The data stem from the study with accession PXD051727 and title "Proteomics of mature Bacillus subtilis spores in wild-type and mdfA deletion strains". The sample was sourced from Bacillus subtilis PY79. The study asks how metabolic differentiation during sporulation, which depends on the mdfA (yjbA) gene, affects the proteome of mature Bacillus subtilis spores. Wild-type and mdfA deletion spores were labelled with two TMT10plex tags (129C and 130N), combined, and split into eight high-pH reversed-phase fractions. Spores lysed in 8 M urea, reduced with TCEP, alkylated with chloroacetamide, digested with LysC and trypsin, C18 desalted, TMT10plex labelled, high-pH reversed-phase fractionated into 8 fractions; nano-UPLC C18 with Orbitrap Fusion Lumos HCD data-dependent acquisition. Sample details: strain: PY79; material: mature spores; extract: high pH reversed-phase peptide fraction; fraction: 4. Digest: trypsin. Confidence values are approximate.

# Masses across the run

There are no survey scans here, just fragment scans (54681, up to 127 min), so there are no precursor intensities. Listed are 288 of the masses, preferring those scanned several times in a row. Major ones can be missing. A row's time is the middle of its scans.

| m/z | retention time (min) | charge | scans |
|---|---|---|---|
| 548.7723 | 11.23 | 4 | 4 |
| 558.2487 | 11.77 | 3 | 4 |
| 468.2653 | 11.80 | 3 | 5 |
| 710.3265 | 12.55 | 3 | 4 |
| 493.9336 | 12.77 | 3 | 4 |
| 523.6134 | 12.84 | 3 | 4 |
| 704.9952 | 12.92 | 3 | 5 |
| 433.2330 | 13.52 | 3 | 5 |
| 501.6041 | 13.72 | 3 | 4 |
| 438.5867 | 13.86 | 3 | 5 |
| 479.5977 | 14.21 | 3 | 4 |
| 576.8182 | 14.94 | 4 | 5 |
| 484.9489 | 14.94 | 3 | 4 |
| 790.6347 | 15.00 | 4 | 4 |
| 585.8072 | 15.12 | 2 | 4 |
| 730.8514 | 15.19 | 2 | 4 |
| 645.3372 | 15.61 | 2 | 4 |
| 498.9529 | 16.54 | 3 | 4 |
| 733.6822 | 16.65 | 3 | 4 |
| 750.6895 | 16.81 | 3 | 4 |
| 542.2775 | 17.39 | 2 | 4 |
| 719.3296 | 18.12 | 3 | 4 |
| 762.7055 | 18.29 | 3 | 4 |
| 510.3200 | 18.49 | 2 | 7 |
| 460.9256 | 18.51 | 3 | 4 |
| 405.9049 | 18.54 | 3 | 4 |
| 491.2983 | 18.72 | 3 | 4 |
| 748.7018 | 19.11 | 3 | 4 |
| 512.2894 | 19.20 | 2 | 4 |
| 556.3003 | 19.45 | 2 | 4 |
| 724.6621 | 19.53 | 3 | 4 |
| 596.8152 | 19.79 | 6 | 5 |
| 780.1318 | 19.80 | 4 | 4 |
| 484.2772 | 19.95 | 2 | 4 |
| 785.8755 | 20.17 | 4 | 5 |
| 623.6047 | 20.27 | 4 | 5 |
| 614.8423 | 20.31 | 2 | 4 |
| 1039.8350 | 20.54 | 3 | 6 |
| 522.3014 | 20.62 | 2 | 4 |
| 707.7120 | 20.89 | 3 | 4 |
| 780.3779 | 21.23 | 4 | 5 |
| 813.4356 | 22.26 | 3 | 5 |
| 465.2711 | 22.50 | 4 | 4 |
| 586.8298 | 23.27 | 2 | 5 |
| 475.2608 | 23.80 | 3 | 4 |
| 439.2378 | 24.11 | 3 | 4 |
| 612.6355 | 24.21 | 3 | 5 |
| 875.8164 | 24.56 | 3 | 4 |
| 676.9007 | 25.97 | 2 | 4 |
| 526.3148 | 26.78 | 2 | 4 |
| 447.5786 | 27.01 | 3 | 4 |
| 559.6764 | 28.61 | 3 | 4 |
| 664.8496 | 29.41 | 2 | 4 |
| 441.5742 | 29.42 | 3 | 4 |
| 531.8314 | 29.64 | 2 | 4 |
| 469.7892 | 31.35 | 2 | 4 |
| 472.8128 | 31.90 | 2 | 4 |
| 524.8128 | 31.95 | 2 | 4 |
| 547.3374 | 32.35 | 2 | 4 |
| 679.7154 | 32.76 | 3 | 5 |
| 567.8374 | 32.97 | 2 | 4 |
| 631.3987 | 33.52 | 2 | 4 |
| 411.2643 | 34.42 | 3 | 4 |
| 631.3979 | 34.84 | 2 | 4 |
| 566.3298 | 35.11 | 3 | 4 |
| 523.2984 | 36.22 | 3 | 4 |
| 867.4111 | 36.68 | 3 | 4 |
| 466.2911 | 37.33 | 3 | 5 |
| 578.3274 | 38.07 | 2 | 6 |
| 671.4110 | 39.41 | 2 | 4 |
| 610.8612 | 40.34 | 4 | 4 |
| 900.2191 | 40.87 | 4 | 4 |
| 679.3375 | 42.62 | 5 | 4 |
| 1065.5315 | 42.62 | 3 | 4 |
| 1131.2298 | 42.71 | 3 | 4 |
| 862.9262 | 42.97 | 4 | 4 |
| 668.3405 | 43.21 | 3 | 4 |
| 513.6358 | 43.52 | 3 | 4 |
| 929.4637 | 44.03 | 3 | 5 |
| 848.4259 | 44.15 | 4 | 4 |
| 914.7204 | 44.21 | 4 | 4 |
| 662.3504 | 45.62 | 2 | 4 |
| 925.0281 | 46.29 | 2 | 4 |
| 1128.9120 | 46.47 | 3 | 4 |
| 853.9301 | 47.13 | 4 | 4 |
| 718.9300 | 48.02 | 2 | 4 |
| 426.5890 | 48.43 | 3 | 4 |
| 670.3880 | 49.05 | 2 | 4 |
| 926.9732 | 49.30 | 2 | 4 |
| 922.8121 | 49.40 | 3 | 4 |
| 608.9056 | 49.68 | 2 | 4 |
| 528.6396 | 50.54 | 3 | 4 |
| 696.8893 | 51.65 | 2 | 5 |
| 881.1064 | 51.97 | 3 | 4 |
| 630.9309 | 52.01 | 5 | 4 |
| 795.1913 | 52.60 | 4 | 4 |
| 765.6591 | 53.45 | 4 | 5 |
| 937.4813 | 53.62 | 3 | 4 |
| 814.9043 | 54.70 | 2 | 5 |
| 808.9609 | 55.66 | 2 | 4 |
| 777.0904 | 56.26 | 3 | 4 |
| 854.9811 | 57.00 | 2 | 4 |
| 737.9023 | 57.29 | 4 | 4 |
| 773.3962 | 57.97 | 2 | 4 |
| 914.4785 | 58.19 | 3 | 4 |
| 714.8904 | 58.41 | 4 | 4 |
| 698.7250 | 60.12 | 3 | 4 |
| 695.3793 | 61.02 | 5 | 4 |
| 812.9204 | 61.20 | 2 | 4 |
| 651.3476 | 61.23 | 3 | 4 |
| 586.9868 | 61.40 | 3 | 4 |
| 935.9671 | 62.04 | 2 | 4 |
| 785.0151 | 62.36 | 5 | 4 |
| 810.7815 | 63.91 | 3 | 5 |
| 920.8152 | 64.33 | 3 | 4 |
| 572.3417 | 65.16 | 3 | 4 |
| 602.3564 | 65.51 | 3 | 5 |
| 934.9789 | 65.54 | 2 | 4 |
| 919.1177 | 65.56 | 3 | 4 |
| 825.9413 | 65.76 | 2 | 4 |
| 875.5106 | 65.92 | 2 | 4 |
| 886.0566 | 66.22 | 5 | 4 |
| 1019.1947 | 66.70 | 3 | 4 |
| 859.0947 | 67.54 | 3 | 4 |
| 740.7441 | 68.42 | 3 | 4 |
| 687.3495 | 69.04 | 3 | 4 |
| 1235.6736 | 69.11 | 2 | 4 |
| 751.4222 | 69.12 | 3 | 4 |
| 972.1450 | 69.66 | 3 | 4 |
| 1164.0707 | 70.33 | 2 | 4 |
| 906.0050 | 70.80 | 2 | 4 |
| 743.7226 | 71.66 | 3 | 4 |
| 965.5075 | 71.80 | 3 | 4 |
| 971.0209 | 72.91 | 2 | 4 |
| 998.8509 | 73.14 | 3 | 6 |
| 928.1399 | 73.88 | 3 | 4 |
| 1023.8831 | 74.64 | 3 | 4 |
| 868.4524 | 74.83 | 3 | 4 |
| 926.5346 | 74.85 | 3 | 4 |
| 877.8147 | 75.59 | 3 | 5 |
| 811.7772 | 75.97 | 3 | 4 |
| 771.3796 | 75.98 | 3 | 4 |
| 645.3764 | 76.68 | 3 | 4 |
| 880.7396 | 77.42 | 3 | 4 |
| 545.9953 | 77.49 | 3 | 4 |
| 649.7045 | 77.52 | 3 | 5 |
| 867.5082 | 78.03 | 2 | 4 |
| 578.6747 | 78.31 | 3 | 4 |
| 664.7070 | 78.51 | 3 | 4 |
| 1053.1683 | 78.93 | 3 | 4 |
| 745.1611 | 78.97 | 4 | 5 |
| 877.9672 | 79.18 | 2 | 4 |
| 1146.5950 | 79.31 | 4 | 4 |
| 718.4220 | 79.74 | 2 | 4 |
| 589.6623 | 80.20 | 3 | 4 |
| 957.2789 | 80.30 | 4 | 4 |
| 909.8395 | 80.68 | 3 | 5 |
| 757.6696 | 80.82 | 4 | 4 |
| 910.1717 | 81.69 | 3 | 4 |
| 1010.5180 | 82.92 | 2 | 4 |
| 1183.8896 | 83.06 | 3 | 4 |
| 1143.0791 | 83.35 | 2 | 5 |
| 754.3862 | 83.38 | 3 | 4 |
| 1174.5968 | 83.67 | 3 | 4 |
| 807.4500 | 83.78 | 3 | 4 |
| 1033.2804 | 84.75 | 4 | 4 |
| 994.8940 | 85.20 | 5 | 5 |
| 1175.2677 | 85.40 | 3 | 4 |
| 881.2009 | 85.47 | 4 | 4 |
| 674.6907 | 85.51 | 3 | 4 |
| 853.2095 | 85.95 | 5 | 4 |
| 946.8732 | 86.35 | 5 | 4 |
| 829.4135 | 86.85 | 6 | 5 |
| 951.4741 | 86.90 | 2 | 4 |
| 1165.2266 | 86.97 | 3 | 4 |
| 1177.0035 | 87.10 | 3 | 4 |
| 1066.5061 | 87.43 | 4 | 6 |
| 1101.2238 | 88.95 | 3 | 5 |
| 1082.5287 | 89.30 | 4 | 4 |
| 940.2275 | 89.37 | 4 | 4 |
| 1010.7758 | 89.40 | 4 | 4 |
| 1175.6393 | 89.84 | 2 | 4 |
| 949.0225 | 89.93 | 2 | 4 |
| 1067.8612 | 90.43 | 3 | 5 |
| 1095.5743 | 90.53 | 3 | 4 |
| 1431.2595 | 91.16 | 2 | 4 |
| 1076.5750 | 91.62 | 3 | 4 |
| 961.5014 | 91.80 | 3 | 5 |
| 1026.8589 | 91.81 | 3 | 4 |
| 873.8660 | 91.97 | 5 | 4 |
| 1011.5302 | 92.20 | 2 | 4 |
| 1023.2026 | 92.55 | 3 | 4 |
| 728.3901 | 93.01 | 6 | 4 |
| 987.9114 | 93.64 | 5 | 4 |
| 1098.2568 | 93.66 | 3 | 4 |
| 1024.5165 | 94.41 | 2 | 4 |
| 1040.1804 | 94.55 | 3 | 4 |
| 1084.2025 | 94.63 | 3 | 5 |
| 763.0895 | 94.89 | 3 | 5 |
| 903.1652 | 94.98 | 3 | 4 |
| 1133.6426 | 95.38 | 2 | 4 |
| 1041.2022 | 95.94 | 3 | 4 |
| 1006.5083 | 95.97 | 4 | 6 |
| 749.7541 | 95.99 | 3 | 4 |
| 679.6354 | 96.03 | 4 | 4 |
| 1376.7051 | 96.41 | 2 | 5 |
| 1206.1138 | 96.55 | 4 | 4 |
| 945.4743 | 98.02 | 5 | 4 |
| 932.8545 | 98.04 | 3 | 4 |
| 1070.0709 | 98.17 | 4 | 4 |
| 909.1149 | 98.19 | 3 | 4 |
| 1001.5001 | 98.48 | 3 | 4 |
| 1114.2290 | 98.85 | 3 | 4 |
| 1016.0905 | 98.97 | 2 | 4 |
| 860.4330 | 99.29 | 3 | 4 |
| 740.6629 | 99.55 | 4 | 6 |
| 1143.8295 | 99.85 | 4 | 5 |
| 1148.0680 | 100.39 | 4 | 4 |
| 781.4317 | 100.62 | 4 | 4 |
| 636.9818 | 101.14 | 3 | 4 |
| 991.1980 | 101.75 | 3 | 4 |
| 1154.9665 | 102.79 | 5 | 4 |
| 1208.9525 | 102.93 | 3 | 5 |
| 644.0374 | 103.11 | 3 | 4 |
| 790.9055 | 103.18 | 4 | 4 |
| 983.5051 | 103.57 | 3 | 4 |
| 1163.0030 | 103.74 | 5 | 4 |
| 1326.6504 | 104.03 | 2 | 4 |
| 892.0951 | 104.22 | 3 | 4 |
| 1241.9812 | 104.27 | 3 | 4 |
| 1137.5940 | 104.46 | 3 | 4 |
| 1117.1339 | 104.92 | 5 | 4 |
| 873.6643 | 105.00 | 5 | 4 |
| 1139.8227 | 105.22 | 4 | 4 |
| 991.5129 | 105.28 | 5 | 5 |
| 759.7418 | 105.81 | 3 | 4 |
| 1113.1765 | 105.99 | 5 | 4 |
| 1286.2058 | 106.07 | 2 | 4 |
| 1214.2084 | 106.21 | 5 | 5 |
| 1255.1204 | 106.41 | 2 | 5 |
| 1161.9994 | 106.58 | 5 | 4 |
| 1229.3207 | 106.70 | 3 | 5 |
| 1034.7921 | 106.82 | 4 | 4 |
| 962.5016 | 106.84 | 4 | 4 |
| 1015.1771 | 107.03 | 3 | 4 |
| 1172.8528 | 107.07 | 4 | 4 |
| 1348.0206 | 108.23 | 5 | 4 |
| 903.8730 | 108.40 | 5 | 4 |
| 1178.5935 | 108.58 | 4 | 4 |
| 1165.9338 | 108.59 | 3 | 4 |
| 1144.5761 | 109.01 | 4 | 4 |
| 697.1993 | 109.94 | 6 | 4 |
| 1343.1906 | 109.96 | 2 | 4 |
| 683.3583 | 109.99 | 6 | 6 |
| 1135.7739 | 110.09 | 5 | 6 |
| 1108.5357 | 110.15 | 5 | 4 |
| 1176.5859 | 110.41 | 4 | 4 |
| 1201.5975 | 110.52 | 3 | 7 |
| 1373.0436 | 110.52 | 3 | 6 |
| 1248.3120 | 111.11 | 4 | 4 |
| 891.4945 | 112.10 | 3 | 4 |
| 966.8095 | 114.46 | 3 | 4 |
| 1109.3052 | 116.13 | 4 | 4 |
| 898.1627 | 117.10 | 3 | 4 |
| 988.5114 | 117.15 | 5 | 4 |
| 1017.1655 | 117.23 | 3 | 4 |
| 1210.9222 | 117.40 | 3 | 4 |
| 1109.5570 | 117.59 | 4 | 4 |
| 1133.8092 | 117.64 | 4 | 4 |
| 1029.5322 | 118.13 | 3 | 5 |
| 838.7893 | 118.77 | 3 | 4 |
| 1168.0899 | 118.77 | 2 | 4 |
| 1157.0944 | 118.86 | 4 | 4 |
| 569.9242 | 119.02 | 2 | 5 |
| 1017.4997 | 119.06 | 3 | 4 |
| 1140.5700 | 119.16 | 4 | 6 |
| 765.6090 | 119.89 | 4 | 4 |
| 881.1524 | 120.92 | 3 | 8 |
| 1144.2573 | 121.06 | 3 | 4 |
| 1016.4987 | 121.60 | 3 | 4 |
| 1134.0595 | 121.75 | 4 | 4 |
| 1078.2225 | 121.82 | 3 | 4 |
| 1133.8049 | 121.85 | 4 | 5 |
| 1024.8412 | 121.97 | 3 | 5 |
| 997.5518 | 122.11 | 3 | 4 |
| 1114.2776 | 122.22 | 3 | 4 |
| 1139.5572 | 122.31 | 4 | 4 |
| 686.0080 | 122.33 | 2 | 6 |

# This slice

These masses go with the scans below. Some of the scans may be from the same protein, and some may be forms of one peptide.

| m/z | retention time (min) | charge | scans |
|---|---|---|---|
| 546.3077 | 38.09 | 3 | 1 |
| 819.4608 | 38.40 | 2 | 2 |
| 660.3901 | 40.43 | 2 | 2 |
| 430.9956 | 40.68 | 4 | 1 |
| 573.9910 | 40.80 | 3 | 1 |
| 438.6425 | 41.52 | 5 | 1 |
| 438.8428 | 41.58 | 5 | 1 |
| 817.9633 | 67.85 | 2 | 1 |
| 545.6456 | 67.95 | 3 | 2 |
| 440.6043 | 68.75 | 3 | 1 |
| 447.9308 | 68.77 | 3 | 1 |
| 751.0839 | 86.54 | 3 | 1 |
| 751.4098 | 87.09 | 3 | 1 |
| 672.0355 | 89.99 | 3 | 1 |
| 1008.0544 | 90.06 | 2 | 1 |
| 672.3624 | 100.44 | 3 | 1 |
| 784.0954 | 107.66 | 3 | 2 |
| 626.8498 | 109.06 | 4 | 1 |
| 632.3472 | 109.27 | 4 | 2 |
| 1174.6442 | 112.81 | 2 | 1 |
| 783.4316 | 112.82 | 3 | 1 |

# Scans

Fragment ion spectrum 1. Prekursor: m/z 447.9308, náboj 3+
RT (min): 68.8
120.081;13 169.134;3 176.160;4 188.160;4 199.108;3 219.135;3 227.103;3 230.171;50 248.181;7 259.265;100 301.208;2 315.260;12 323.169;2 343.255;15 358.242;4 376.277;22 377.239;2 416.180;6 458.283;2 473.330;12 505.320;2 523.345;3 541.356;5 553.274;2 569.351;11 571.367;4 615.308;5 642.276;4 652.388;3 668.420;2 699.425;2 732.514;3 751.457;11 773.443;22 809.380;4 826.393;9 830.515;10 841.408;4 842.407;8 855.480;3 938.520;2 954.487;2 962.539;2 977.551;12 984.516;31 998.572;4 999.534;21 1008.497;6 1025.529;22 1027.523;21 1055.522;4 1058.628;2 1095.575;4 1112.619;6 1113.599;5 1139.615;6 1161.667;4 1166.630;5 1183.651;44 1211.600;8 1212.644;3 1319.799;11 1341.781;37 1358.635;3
Sequence: [TMT6plex]-LPEVFEK[TMT6plex] + a sodium ion in place of a proton (+21.982 Da) (site open)
Chance of being right: 90%
Runners-up: -
Marked peaks:
230.17,intact tag
1341.78,precursor
773.44,y4
376.28,y1
999.53,y6
343.26,b1
120.08,F immonium
315.26,a1
569.35,b3
541.36,a3
668.42,b4

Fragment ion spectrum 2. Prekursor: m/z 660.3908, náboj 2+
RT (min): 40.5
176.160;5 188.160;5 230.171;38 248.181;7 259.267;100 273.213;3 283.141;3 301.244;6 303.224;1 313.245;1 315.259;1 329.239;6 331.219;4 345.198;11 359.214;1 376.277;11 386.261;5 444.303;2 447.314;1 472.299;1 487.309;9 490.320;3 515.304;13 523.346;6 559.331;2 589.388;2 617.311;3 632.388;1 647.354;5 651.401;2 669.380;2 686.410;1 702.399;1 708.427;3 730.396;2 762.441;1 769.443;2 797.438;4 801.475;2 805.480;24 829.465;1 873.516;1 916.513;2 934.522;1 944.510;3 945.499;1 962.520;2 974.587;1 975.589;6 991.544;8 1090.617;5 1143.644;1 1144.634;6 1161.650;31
Sequence: [TMT6plex]-VGEPGQFK[TMT6plex]
Chance of being right: 99%
Runners-up: -
Marked peaks:
230.17,intact tag
805.48,y5
515.30,b3
376.28,y1
487.31,a3
991.54,y7
301.24,a1
523.35,y2
329.24,b1
386.26,b2
797.44,b6
708.43,y4
283.14,internal-PGQ
944.51,b7
916.51,y6-H2O
769.44,a6
651.40,y3
669.38,b5
934.52,y6

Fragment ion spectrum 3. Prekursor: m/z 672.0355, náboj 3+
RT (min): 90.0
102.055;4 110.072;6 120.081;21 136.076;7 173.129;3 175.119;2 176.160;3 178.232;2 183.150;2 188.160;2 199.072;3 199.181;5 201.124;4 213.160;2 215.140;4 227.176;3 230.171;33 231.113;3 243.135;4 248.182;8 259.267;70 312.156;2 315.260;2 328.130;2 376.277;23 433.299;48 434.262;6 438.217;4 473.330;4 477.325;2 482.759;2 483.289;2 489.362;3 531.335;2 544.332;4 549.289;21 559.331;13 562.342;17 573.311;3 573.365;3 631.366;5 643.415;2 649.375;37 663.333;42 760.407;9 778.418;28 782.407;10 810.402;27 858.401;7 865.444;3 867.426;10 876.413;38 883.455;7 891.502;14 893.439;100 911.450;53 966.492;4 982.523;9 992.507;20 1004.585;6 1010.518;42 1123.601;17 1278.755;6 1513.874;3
Sequence: [TMT6plex]-GFDNFTVLLESEGK[TMT6plex]
Chance of being right: 99%
Runners-up: -
Marked peaks:
893.44,b6-H2O
911.45,b6
433.30,y2
663.33,b4
1010.52,b7
649.38,y4
230.17,intact tag
778.42,y5
810.40,b5
376.28,y1
120.08,F immonium
549.29,b3
992.51,b7-H2O
1123.60,b8
562.34,y3
891.50,y6
782.41,y12-NH3²⁺
760.41,y5-H2O
982.52,a7
883.46,a6
1004.59,y7
434.26,b2
199.18,internal-LL-CO
631.37,y4-H2O
243.14,internal-LE
201.12,internal-TV
544.33,y3-H2O
102.06,E immonium
215.14,internal-LE-CO
227.18,internal-LL
173.13,internal-TV-CO
213.16,internal-VL

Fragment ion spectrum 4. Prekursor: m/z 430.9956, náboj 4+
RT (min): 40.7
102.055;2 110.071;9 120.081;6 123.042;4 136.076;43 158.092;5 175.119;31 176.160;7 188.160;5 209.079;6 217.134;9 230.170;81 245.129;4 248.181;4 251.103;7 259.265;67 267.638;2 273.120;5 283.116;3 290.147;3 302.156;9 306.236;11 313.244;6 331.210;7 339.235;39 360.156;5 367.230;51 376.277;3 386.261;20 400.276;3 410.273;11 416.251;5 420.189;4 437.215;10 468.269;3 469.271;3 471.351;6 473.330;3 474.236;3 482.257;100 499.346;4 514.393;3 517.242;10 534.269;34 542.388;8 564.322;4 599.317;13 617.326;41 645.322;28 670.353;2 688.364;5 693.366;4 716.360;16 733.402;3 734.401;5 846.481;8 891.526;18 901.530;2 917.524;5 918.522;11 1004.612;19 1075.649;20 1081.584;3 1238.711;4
Sequence: [TMT6plex]-HDYALK[TMT6plex]PFDR as its M+1 isotope
Chance of being right: 99%
Runners-up: -
Marked peaks:
482.26,b2
230.17,intact tag
367.23,b1
136.08,Y immonium
617.33,a3
339.24,a1
534.27,y4
175.12,y1
645.32,b3
1075.65,y7
1004.61,y6
891.53,y5
716.36,b4
517.24,y4-NH3
437.22,y3
110.07,H immonium
217.13,internal-PF-CO
542.39,internal-ALK[TMT6plex]
471.35,internal-LK[TMT6plex]
120.08,F immonium
158.09,y1-NH3
273.12,y2-NH3
688.36,a4
360.16,internal-PFD
245.13,internal-PF
420.19,y3-NH3
1238.71,y8
290.15,y2
267.64,y4²⁺

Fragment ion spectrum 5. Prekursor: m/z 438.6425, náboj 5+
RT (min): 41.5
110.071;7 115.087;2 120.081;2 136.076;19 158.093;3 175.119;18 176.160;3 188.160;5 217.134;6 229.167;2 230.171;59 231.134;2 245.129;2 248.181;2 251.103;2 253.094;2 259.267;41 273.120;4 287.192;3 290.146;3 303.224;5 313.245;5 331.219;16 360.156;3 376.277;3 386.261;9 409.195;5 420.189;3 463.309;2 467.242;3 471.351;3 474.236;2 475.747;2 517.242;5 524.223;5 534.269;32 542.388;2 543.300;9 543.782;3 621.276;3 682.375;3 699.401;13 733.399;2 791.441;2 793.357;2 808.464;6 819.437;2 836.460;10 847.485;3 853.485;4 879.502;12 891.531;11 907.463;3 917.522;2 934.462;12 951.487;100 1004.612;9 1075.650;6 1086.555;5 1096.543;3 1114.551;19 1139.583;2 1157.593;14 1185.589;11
Sequence: [TMT6plex]-TPN[Deamidated]RHDYALK[TMT6plex]PFDR
Chance of being right: 98%
Runners-up: -
Marked peaks:
951.49,b6
230.17,intact tag
534.27,y4
1114.55,b7
136.08,Y immonium
175.12,y1
331.22,b1
1157.59,a8
699.40,b4
934.46,b6-NH3
1185.59,b8
891.53,y5
836.46,b5
543.30,b3
1004.61,y6
110.07,H immonium
217.13,internal-PF-CO
808.46,a5
1075.65,y7
303.22,a1
517.24,y4-NH3
524.22,internal-N[Deamidated]RHD
1086.56,a7
409.20,internal-N[Deamidated]RH
273.12,y2-NH3
467.24,b6-H2O²⁺
682.38,b4-NH3
420.19,y3-NH3
621.28,internal-PN[Deamidated]RHD
471.35,internal-LK[TMT6plex]
1096.54,b7-H2O
290.15,y2
158.09,y1-NH3
360.16,internal-PFD
120.08,F immonium
253.09,internal-HD
542.39,internal-ALK[TMT6plex]
245.13,internal-PF
819.44,b5-NH3

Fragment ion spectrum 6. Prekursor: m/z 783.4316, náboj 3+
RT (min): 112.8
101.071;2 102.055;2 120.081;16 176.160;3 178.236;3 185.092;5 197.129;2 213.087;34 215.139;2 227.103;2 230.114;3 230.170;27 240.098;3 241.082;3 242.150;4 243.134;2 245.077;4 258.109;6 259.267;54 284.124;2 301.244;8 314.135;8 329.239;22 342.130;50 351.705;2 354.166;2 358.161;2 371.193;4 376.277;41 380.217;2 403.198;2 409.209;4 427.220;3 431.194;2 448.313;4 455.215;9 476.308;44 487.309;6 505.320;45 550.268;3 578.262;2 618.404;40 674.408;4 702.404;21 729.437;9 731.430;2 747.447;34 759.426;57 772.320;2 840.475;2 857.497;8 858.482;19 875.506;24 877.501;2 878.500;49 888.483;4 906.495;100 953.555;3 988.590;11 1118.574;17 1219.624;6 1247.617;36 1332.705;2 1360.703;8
Sequence: [TMT6plex]-VFPEGFPDELLQELEK[TMT6plex]
Chance of being right: 99%
Runners-up: -
Marked peaks:
906.50,b6
759.43,b5
342.13,internal-PDE
878.50,a6
505.32,y2
476.31,b2
376.28,y1
618.40,y3
1247.62,b9
747.45,y4
213.09,internal-PD
230.17,intact tag
875.51,y5
329.24,b1
702.40,b4
858.48,y5-NH3
1118.57,b8
120.08,F immonium
988.59,y6
729.44,y4-H2O
455.22,internal-PDEL
857.50,y5-H2O
301.24,a1
1360.70,b10
1219.62,a9
487.31,y2-H2O
258.11,internal-QE
185.09,internal-PD-CO
371.19,internal-LQE
448.31,a2
674.41,a4
242.15,internal-LQ
245.08,internal-DE
240.10,internal-QE-H2O
230.11,internal-QE-CO
215.14,internal-EL-CO
243.13,internal-EL
731.43,a5
358.16,internal-DEL
102.06,E immonium
1332.71,a10
101.07,Q immonium
227.10,internal-PE
431.19,internal-FPEG
284.12,internal-PEG

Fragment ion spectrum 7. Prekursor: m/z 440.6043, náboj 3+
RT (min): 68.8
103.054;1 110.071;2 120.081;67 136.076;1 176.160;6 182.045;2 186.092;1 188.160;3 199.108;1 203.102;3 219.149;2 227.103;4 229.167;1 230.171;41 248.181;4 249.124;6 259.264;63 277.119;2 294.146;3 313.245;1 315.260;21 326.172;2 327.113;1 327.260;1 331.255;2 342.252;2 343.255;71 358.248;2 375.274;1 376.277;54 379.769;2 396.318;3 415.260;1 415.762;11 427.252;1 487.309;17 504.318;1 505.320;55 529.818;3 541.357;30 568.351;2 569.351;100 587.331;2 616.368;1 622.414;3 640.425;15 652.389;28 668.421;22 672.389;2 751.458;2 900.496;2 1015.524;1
Relative to scan 1, this peptide measures about 21.98 Da lighter. Recurring here: that scan's b1, b3, b4 and y1. Shifted by that mass: scan 1's y4 to 751.46.
Sequence: [TMT6plex]-LPEVFEK[TMT6plex]
Chance of being right: 99%
Runners-up: -
Marked peaks:
569.35,b3
343.26,b1
120.08,F immonium
505.32,y2
376.28,y1
230.17,intact tag
541.36,a3
652.39,y3
668.42,b4
315.26,a1
487.31,y2-H2O
640.43,a4
249.12,internal-FE-CO
227.10,internal-PE
326.17,internal-PEV
277.12,internal-FE
751.46,y4
199.11,internal-PE-CO

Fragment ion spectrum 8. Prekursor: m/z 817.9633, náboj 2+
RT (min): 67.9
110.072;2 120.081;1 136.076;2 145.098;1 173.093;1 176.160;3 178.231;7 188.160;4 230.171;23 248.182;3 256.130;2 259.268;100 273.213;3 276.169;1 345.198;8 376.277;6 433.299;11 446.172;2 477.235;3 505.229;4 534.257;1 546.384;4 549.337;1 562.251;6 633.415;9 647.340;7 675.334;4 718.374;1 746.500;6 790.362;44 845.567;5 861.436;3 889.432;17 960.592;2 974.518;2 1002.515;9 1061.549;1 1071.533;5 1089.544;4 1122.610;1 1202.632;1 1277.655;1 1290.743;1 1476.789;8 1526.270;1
Sequence: [TMT6plex]-DC[Carbamidomethyl]GLDVISIGK[TMT6plex]
Chance of being right: 99%
Runners-up: -
Marked peaks:
790.36,b5
230.17,intact tag
889.43,b6
433.30,y2
1002.52,b7
633.42,y4
345.20,b1
647.34,a4
376.28,y1
746.50,y5
562.25,b3
845.57,y6
1071.53,b8-H2O
1089.54,b8
546.38,y3
505.23,b2
675.33,b4
477.24,a2
861.44,a6
960.59,y7
446.17,internal-C[Carbamidomethyl]GLD
974.52,a7
534.26,a3
1290.74,y10
1202.63,b9
1061.55,a8

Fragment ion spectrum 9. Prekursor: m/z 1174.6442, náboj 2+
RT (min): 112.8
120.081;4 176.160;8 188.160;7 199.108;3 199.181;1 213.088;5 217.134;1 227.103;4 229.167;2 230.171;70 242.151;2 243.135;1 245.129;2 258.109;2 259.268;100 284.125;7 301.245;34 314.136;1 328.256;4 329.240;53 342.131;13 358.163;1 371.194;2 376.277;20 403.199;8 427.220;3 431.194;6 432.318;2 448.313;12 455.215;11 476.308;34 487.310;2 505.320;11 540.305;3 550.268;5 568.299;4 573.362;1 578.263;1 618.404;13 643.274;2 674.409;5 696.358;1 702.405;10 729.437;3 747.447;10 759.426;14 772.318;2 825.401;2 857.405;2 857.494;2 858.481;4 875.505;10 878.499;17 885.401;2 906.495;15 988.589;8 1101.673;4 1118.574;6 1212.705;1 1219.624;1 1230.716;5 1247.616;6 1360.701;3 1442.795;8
The same neutral mass as scan 6, at another charge and at about the same time. Recurring here: scan 6's b9, b10, y1, y2, y3, y4, y5 and y6.
Sequence: [TMT6plex]-VFPEGFPDELLQELEK[TMT6plex]
Chance of being right: 99%
Runners-up: -
Marked peaks:
230.17,intact tag
329.24,b1
301.25,a1
476.31,b2
376.28,y1
878.50,a6
906.50,b6
759.43,b5
618.40,y3
342.13,internal-PDE
448.31,a2
505.32,y2
455.22,internal-PDEL
702.41,b4
747.45,y4
875.51,y5
988.59,y6
1442.80,y10
284.13,internal-PEG
1118.57,b8
1247.62,b9
431.19,internal-FPEG
674.41,a4
213.09,internal-PD
1230.72,y8
858.48,y5-NH3
227.10,internal-PE
1101.67,y7
120.08,F immonium
568.30,internal-PDELL
729.44,y4-H2O
1360.70,b10
199.11,internal-PE-CO
857.49,y5-H2O
371.19,internal-LQE
245.13,internal-FP
487.31,y2-H2O
258.11,internal-QE
643.27,internal-PEGFPD
242.15,internal-LQ
696.36,internal-PDELLQ
1219.62,a9
1212.71,y8-H2O
217.13,internal-FP-CO
358.16,internal-DEL
243.14,internal-EL
573.36,b3

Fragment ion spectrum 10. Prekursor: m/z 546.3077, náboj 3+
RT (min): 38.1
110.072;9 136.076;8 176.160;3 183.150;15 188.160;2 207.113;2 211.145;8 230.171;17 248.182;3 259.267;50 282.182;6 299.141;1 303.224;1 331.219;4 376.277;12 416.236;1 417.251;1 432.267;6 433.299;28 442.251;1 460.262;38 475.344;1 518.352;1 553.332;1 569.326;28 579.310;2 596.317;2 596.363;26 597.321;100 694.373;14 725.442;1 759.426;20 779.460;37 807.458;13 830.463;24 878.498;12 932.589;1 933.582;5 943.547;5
Sequence: [TMT6plex]-TEHPLAYYGK[TMT6plex]
Chance of being right: 99%
Runners-up: -
Marked peaks:
597.32,b3
460.26,b2
779.46,a5
569.33,a3
433.30,y2
596.36,y3
830.46,y5
759.43,y4
230.17,intact tag
183.15,internal-PL-CO
694.37,b4
807.46,b5
878.50,b6
376.28,y1
110.07,H immonium
211.15,internal-PL
136.08,Y immonium
282.18,internal-PLA
432.27,a2
943.55,y6
331.22,b1
579.31,b3-H2O
442.25,b2-H2O
303.22,a1

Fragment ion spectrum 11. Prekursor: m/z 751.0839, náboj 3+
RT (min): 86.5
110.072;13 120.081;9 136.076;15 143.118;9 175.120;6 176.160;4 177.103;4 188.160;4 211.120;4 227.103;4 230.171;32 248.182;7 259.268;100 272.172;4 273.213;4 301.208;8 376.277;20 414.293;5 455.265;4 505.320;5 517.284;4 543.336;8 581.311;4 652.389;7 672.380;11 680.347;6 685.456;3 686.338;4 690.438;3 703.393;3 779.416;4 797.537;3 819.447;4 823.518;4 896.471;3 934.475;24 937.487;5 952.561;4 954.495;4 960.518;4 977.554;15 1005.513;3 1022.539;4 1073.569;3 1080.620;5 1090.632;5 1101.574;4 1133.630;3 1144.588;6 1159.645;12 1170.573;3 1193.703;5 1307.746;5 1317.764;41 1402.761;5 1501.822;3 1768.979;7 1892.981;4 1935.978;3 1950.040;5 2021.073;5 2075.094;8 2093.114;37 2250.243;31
Compared with scan 7, this peptide measures about 931.44 Da heavier. The peaks in common include scan 7's y1, y2 and y3.
Sequence: [TMT6plex]-ALEEFDARLPEVFEK[TMT6plex]
Chance of being right: 99%
Runners-up: -
Marked peaks:
230.17,intact tag
934.48,b6
376.28,y1
977.55,y6
672.38,b4
120.08,F immonium
301.21,b1
543.34,b3
652.39,y3
1144.59,b8-NH3
505.32,y2
414.29,b2
1090.63,y7
273.21,a1
581.31,b8²⁺
819.45,b5
1005.51,b7

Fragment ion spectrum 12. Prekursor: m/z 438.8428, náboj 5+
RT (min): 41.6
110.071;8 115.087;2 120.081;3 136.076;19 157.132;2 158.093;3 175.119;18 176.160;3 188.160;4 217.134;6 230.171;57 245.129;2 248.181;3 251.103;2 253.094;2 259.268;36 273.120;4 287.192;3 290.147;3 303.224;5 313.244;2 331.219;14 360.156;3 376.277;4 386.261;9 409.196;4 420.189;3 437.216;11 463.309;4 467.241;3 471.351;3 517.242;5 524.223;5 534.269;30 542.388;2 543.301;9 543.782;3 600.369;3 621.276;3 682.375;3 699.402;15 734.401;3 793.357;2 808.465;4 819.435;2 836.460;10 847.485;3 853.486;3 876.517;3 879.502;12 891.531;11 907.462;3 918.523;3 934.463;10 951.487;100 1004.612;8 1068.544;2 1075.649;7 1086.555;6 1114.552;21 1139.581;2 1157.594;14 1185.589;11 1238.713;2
Sequence: [TMT6plex]-TPN[Deamidated]RHDYALK[TMT6plex]PFDR as its M+1 isotope
Chance of being right: 90%
Runners-up: -
Marked peaks:
951.49,b6
230.17,intact tag
534.27,y4
1114.55,b7
136.08,Y immonium
175.12,y1
699.40,b4
331.22,b1
1157.59,a8
1185.59,b8
891.53,y5
437.22,y3
934.46,b6-NH3
836.46,b5
543.30,b3
110.07,H immonium
1004.61,y6
1075.65,y7
217.13,internal-PF-CO
1086.56,a7
303.22,a1
524.22,internal-N[Deamidated]RHD
517.24,y4-NH3
808.47,a5
409.20,internal-N[Deamidated]RH
273.12,y2-NH3
290.15,y2
471.35,internal-LK[TMT6plex]
420.19,y3-NH3
467.24,b6-H2O²⁺
360.16,internal-PFD
120.08,F immonium
158.09,y1-NH3
682.38,b4-NH3
621.28,internal-PN[Deamidated]RHD
1238.71,y8
542.39,internal-ALK[TMT6plex]
253.09,internal-HD
245.13,internal-PF
819.44,b5-NH3

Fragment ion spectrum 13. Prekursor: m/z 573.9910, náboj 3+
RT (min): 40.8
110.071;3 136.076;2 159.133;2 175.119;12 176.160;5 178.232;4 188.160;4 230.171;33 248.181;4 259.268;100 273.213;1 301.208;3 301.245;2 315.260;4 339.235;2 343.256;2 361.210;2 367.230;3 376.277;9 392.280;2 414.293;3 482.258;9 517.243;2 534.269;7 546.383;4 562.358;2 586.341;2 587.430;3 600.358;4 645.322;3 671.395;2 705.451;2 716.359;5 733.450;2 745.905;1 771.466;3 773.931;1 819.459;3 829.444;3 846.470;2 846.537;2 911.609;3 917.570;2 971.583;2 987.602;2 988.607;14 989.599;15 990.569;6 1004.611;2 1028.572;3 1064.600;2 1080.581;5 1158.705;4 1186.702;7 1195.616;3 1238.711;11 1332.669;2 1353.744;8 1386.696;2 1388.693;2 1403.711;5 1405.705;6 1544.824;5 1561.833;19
Relative to scan 5, this peptide measures about 469.22 Da lighter. The peaks in common include that scan's y1, y4 and y6. Shifted by that mass: scan 5's b5 to 367.23 (b1 here), b6 to 482.26 (b2 here), b7 to 645.32 (b3 here), b8 to 716.36 (b4 here).
Sequence: [TMT6plex]-HDYALK[TMT6plex]PFDR
Chance of being right: 99%
Runners-up: -
Marked peaks:
230.17,intact tag
175.12,y1
1238.71,y8
482.26,b2
1353.74,y9
1186.70,b6
534.27,y4
716.36,b4
1158.71,a6
110.07,H immonium
645.32,b3
829.44,b5
367.23,b1
1004.61,y6
517.24,y4-NH3
705.45,internal-YALK[TMT6plex]
339.24,a1
136.08,Y immonium

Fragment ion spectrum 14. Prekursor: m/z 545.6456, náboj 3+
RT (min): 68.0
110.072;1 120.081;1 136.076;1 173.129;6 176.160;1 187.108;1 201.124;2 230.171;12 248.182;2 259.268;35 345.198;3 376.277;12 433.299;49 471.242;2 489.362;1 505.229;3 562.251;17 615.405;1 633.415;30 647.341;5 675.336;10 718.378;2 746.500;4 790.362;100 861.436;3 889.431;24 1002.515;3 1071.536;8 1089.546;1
The same neutral mass as scan 8, in a different charge state and at about the same time. Recurring here: that scan's b5, b6, b7, b8, y1, y2, y4 and y5.
Sequence: [TMT6plex]-DC[Carbamidomethyl]GLDVISIGK[TMT6plex]
Chance of being right: 99%
Runners-up: -
Marked peaks:
790.36,b5
433.30,y2
633.42,y4
889.43,b6
562.25,b3
230.17,intact tag
376.28,y1
675.34,b4
1071.54,b8-H2O
173.13,internal-IS-CO
647.34,a4
746.50,y5
861.44,a6
345.20,b1
505.23,b2
1002.52,b7
201.12,internal-IS
615.41,y4-H2O
1089.55,b8

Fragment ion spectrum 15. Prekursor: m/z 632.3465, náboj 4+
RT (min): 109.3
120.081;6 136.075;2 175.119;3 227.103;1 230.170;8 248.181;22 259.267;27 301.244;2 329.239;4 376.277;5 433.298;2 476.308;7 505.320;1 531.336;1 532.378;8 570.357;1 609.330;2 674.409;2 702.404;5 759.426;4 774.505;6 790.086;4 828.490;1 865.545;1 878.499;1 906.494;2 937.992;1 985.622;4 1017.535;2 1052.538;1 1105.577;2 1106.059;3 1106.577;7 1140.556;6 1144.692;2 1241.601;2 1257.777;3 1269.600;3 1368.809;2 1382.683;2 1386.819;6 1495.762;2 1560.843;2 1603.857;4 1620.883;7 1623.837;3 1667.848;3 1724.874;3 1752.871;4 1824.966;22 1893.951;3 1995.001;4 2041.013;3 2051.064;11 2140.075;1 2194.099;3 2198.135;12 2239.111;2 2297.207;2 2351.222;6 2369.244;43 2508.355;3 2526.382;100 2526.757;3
Compared with scan 9, this peptide measures about 178.08 Da heavier. Shared peaks include scan 9's b1, b2, b4, b5 and b6. Moved by the same mass: that scan's y10 to 1620.88 (y11 here).
Sequence: [TMT6plex]-VFPEGFPDELLQELEK[TMT6plex]R + a sodium ion in place of a proton (+21.982 Da) (site open)
Chance of being right: 90%
Runners-up: -
Marked peaks:
2526.38,precursor
1824.97,y13
2198.14,y16
2051.06,y15
532.38,y2
230.17,intact tag
476.31,b2
1620.88,y11
1140.56,b8
120.08,F immonium
774.51,y4
1386.82,y9
702.40,b4
329.24,b1
759.43,b5
1752.87,b13
1603.86,y11-NH3
1995.00,b15
1269.60,b9
1257.78,y8
175.12,y1
1623.84,b12
1724.87,a13
1495.76,b11
301.24,a1
1368.81,y9-H2O
1144.69,y7
674.41,a4
1382.68,b10
906.49,b6
1241.60,a9
878.50,a6

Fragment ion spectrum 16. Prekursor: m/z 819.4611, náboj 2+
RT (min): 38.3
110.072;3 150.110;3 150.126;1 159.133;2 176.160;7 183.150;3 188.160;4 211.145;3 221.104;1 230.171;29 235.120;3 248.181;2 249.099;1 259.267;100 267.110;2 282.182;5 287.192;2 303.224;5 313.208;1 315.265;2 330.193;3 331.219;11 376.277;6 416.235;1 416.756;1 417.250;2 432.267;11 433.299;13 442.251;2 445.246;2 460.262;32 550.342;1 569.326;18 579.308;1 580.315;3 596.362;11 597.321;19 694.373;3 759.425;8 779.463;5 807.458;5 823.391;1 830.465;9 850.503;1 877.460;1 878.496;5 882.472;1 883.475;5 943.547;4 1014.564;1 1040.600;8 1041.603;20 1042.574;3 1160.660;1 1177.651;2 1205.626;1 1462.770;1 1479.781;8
Sequence: [TMT6plex]-TEHPLAYYGK[TMT6plex] as its M+1 isotope
Chance of being right: 99%
Runners-up: -
Marked peaks:
460.26,b2
230.17,intact tag
1041.60,y7 isotope
597.32,b3
569.33,a3
433.30,y2
596.36,y3
432.27,a2
331.22,b1
830.47,y5
1040.60,y7
759.43,y4
376.28,y1
807.46,b5
282.18,internal-PLA
779.46,a5
878.50,b6
303.22,a1
943.55,y6
110.07,H immonium
183.15,internal-PL-CO
211.15,internal-PL
694.37,b4
235.12,internal-HP
580.32,b3-H2O isotope
1177.65,y8
267.11,internal-EH
445.25,internal-PLAY
442.25,b2-H2O
850.50,a6
579.31,b3-H2O
249.10,internal-EH-H2O

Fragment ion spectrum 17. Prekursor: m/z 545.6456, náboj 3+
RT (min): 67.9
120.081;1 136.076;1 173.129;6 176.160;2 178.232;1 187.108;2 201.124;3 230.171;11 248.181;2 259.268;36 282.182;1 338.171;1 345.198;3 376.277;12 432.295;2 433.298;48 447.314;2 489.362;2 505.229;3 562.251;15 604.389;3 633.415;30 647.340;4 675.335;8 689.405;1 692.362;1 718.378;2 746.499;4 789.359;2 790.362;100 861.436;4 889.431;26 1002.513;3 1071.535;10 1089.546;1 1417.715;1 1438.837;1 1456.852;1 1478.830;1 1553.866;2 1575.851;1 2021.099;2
The same precursor as scan 14 and at about the same time. Shared peaks include scan 14's b5, b6, b7, b8, y1, y2, y4 and y5.
Sequence: [TMT6plex]-DC[Carbamidomethyl]GLDVISIGK[TMT6plex]
Chance of being right: 99%
Runners-up: -
Marked peaks:
790.36,b5
433.30,y2
633.42,y4
889.43,b6
562.25,b3
376.28,y1
230.17,intact tag
1071.54,b8-H2O
675.34,b4
173.13,internal-IS-CO
746.50,y5
647.34,a4
861.44,a6
1002.51,b7
345.20,b1
505.23,b2
201.12,internal-IS
1089.55,b8

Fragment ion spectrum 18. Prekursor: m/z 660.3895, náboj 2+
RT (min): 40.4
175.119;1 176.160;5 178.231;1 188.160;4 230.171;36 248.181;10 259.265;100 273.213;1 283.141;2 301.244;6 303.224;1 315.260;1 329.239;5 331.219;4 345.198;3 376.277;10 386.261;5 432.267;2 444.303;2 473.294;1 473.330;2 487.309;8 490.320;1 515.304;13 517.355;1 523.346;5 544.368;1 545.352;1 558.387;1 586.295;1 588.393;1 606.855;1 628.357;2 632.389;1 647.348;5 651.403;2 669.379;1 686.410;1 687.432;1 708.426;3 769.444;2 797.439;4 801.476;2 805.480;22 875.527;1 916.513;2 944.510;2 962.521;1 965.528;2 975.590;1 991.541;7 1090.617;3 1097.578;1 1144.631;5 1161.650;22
Same precursor as scan 2 and at about the same time. Recurring here: that scan's b6, b7, y1, y2, y3, y4, y5 and y7.
Sequence: [TMT6plex]-VGEPGQFK[TMT6plex]
Chance of being right: 99%
Runners-up: -
Marked peaks:
230.17,intact tag
805.48,y5
515.30,b3
376.28,y1
487.31,a3
991.54,y7
301.24,a1
329.24,b1
523.35,y2
386.26,b2
797.44,b6
708.43,y4
283.14,internal-PGQ
769.44,a6
651.40,y3
916.51,y6-H2O
944.51,b7
669.38,b5

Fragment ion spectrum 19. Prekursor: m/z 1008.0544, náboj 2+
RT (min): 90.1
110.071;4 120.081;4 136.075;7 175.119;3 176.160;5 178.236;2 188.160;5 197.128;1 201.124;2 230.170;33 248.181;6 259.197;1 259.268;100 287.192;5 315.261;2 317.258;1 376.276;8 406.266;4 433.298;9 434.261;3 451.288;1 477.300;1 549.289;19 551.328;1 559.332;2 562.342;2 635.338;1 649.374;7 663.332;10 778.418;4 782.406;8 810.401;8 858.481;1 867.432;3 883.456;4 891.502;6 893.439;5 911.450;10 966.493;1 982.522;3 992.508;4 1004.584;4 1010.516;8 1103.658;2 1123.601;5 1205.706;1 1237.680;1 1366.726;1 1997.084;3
Sequence: [TMT6plex]-GFDNFTVLLESEGK[TMT6plex] as its M+1 isotope
Chance of being right: 99%
Runners-up: -
Marked peaks:
230.17,intact tag
549.29,b3
663.33,b4
911.45,b6
433.30,y2
782.41,y12-NH3²⁺
376.28,y1
810.40,b5
1010.52,b7
649.37,y4
891.50,y6
893.44,b6-H2O
1123.60,b8
287.19,b1
778.42,y5
1004.58,y7
120.08,F immonium
992.51,b7-H2O
883.46,a6
406.27,a2
434.26,b2
982.52,a7
562.34,y3
201.12,internal-TV
1103.66,y8
259.20,a1
635.34,a4

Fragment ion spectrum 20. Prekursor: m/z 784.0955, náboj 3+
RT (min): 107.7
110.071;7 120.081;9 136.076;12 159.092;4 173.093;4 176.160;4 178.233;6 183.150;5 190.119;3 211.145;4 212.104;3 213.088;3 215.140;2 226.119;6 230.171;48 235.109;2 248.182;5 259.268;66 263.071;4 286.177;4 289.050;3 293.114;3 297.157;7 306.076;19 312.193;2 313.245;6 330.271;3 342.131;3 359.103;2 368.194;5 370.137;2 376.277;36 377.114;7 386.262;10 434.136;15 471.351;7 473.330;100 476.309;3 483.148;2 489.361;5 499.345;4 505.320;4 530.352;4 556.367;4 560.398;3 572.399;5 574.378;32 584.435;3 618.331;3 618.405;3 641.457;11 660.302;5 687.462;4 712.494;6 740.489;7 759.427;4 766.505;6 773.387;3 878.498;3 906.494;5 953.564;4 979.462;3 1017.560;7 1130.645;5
Sequence: [TMT6plex]-VFPEGFPDELLQELEK[TMT6plex] as its M+2 isotope
Chance of being right: 35%
Runners-up: [TMT6plex]-VFPEGFPDELLQ[Deamidated]ELEK[TMT6plex] as its M+1 isotope (20%); something unlisted (45%)
Deamidation and a 13C precursor both add about 1 Da.
Marked peaks (first sequence):
230.17,intact tag
376.28,y1
120.08,F immonium
906.49,b6
505.32,y2
759.43,b5
476.31,b2
618.41,y3
878.50,a6

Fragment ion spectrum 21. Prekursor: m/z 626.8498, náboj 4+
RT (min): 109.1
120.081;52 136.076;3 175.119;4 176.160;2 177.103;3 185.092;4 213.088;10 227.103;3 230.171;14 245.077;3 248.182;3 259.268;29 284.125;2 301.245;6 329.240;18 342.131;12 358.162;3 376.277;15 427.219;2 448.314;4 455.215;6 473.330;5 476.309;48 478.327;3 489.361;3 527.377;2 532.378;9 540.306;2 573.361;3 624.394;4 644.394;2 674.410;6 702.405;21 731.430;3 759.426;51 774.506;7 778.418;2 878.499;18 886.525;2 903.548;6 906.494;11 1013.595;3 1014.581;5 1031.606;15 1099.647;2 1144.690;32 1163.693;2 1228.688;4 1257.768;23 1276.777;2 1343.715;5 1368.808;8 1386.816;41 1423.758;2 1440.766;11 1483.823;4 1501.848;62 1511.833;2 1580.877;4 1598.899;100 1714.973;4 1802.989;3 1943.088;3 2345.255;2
Against scan 15, the neutral mass is about 21.99 Da lighter. The peaks in common include that scan's b5, b6, y1, y2, y4, y7, y8 and y9. Shifted by that mass: that scan's y11 to 1598.90, y13 to 1802.99.
Sequence: [TMT6plex]-VFPEGFPDELLQELEK[TMT6plex]R
Chance of being right: 99%
Runners-up: -
Marked peaks:
1598.90,y11
1501.85,y10
120.08,F immonium
759.43,b5
476.31,b2
1386.82,y9
1144.69,y7
1257.77,y8
702.41,b4
329.24,b1
878.50,a6
1031.61,y6
230.17,intact tag
342.13,internal-PDE
906.49,b6
213.09,internal-PD
532.38,y2
1368.81,y9-H2O
774.51,y4
903.55,y5
455.22,internal-PDEL
301.25,a1
674.41,a4
1014.58,y6-NH3
185.09,internal-PD-CO
1483.82,y10-H2O
1580.88,y11-H2O
175.12,y1
448.31,a2
1802.99,y13
731.43,a5
245.08,internal-DE
227.10,internal-PE
1013.60,y6-H2O
358.16,internal-DEL
573.36,b3
886.53,y5-NH3
284.13,internal-PEG
644.39,y3-NH3

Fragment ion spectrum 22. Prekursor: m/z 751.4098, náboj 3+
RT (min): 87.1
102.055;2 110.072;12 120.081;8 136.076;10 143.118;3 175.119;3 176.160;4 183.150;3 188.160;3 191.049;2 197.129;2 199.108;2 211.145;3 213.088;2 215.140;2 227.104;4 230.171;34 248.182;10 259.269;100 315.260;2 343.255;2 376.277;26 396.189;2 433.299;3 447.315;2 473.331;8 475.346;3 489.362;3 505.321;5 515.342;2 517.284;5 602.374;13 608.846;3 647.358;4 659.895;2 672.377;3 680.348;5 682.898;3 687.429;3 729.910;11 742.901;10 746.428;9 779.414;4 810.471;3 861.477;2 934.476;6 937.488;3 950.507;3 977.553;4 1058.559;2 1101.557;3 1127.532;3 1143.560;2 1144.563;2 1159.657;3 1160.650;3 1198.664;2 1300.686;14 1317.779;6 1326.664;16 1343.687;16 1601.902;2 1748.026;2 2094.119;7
Sequence: [TMT6plex]-ALEEFDARLPEVFEK[TMT6plex] as its M+1 isotope
Chance of being right: 55%
Runners-up: something unlisted (45%)
Marked peaks:
230.17,intact tag
376.28,y1
120.08,F immonium
1317.78,y9
934.48,b6
505.32,y2
977.55,y6
672.38,b4
102.06,E immonium
515.34,a3

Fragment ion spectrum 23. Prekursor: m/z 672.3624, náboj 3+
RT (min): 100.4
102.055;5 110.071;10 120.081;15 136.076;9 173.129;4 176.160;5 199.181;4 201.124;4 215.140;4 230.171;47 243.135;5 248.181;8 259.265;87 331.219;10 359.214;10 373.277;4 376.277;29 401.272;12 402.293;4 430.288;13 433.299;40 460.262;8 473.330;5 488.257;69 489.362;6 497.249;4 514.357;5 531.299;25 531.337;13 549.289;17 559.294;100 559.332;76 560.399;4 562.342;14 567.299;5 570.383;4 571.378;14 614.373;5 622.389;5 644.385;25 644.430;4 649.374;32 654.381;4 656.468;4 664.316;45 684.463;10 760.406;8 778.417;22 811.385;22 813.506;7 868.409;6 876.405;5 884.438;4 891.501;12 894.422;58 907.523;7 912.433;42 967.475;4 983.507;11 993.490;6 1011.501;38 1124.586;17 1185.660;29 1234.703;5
Compared with scan 3, this peptide measures about 0.98 Da heavier. The peaks in common include scan 3's b3, y1, y2, y3, y4, y5 and y6. Shifted by that mass: that scan's b4 to 664.32, b5 to 811.39, b6 to 912.43, b7 to 1011.50, b8 to 1124.59.
Sequence: [TMT6plex]-GFDN[Deamidated]FTVLLESEGK[TMT6plex]
Chance of being right: 99%
Runners-up: -
Marked peaks:
894.42,b6-H2O
230.17,intact tag
664.32,b4
912.43,b6
433.30,y2
1011.50,b7
649.37,y4
376.28,y1
778.42,y5
811.39,b5
1124.59,b8
549.29,b3
120.08,F immonium
562.34,y3
891.50,y6
983.51,a7
760.41,y5-H2O
993.49,b7-H2O
102.06,E immonium
884.44,a6

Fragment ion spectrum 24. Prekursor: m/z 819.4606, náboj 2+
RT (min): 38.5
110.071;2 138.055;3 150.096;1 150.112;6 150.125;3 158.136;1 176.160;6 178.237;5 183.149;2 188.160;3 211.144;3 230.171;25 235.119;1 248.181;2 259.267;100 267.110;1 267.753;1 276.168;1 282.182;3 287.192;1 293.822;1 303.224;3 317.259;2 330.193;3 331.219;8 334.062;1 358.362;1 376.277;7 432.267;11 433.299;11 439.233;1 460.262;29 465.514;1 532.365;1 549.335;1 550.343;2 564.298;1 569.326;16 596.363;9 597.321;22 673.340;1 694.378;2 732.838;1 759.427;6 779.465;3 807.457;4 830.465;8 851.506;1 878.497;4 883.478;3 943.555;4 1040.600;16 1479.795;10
Sequence: [TMT6plex]-TEHPLAYYGK[TMT6plex] as its M+1 isotope
Chance of being right: 99%
Runners-up: -
Marked peaks:
460.26,b2
230.17,intact tag
597.32,b3
1040.60,y7
569.33,a3
432.27,a2
433.30,y2
596.36,y3
830.47,y5
331.22,b1
376.28,y1
759.43,y4
943.56,y6
878.50,b6
807.46,b5
282.18,internal-PLA
779.47,a5
303.22,a1
211.14,internal-PL
110.07,H immonium
694.38,b4
183.15,internal-PL-CO
267.11,internal-EH
235.12,internal-HP

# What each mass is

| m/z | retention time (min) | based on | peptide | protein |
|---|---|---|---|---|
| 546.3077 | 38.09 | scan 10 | [TMT6plex]-TEHPLAYYGK[TMT6plex] | drm |
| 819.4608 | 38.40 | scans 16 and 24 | [TMT6plex]-TEHPLAYYGK[TMT6plex] as its M+1 isotope | drm |
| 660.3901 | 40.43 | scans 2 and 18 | [TMT6plex]-VGEPGQFK[TMT6plex] | drm |
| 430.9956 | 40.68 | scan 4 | [TMT6plex]-HDYALK[TMT6plex]PFDR as its M+1 isotope | drm |
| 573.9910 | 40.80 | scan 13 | [TMT6plex]-HDYALK[TMT6plex]PFDR | drm |
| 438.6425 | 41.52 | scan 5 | [TMT6plex]-TPN[Deamidated]RHDYALK[TMT6plex]PFDR | drm |
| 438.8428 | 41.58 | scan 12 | [TMT6plex]-TPN[Deamidated]RHDYALK[TMT6plex]PFDR as its M+1 isotope | drm |
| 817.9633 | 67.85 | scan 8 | [TMT6plex]-DC[Carbamidomethyl]GLDVISIGK[TMT6plex] | drm |
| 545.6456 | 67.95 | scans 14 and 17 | [TMT6plex]-DC[Carbamidomethyl]GLDVISIGK[TMT6plex] | drm |
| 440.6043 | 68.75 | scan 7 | [TMT6plex]-LPEVFEK[TMT6plex] | drm |
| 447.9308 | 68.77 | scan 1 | [TMT6plex]-LPEVFEK[TMT6plex] plus a sodium ion in place of a proton (+21.982 Da), site not determined | drm |
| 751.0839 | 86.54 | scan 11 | [TMT6plex]-ALEEFDARLPEVFEK[TMT6plex] | drm |
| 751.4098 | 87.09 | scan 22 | [TMT6plex]-ALEEFDARLPEVFEK[TMT6plex] as its M+1 isotope (uncertain) | drm, if the peptide is right |
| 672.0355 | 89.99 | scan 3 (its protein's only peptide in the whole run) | [TMT6plex]-GFDNFTVLLESEGK[TMT6plex] | hfq (rests on one peptide) |
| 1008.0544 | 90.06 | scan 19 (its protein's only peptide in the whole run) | [TMT6plex]-GFDNFTVLLESEGK[TMT6plex] as its M+1 isotope | hfq (rests on one peptide) |
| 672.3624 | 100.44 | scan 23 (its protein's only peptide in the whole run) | [TMT6plex]-GFDN[Deamidated]FTVLLESEGK[TMT6plex] | hfq (rests on one peptide) |
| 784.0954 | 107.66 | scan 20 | [TMT6plex]-VFPEGFPDELLQELEK[TMT6plex] as its M+2 isotope (only a guess) | drm, if the peptide is right |
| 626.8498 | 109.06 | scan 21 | [TMT6plex]-VFPEGFPDELLQELEK[TMT6plex]R | drm |
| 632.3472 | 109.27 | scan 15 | [TMT6plex]-VFPEGFPDELLQELEK[TMT6plex]R with a sodium ion in place of a proton (+21.982 Da); the site is not settled | drm |
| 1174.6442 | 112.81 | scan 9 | [TMT6plex]-VFPEGFPDELLQELEK[TMT6plex] | drm |
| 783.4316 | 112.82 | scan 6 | [TMT6plex]-VFPEGFPDELLQELEK[TMT6plex] | drm |

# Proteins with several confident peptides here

- Scans 1, 2, 4, 5, 6, 7, 8, 9, 10, 11, 12, 13, 14, 15, 16, 17, 18, 21 and 24: 9 peptides of Phosphopentomutase (drm, P46353). These scans cover residues 68-77, 105-121, 202-209, 211-224, 232-242 and 303-317 of its 394 residues. Scans 20 and 22 may belong here too.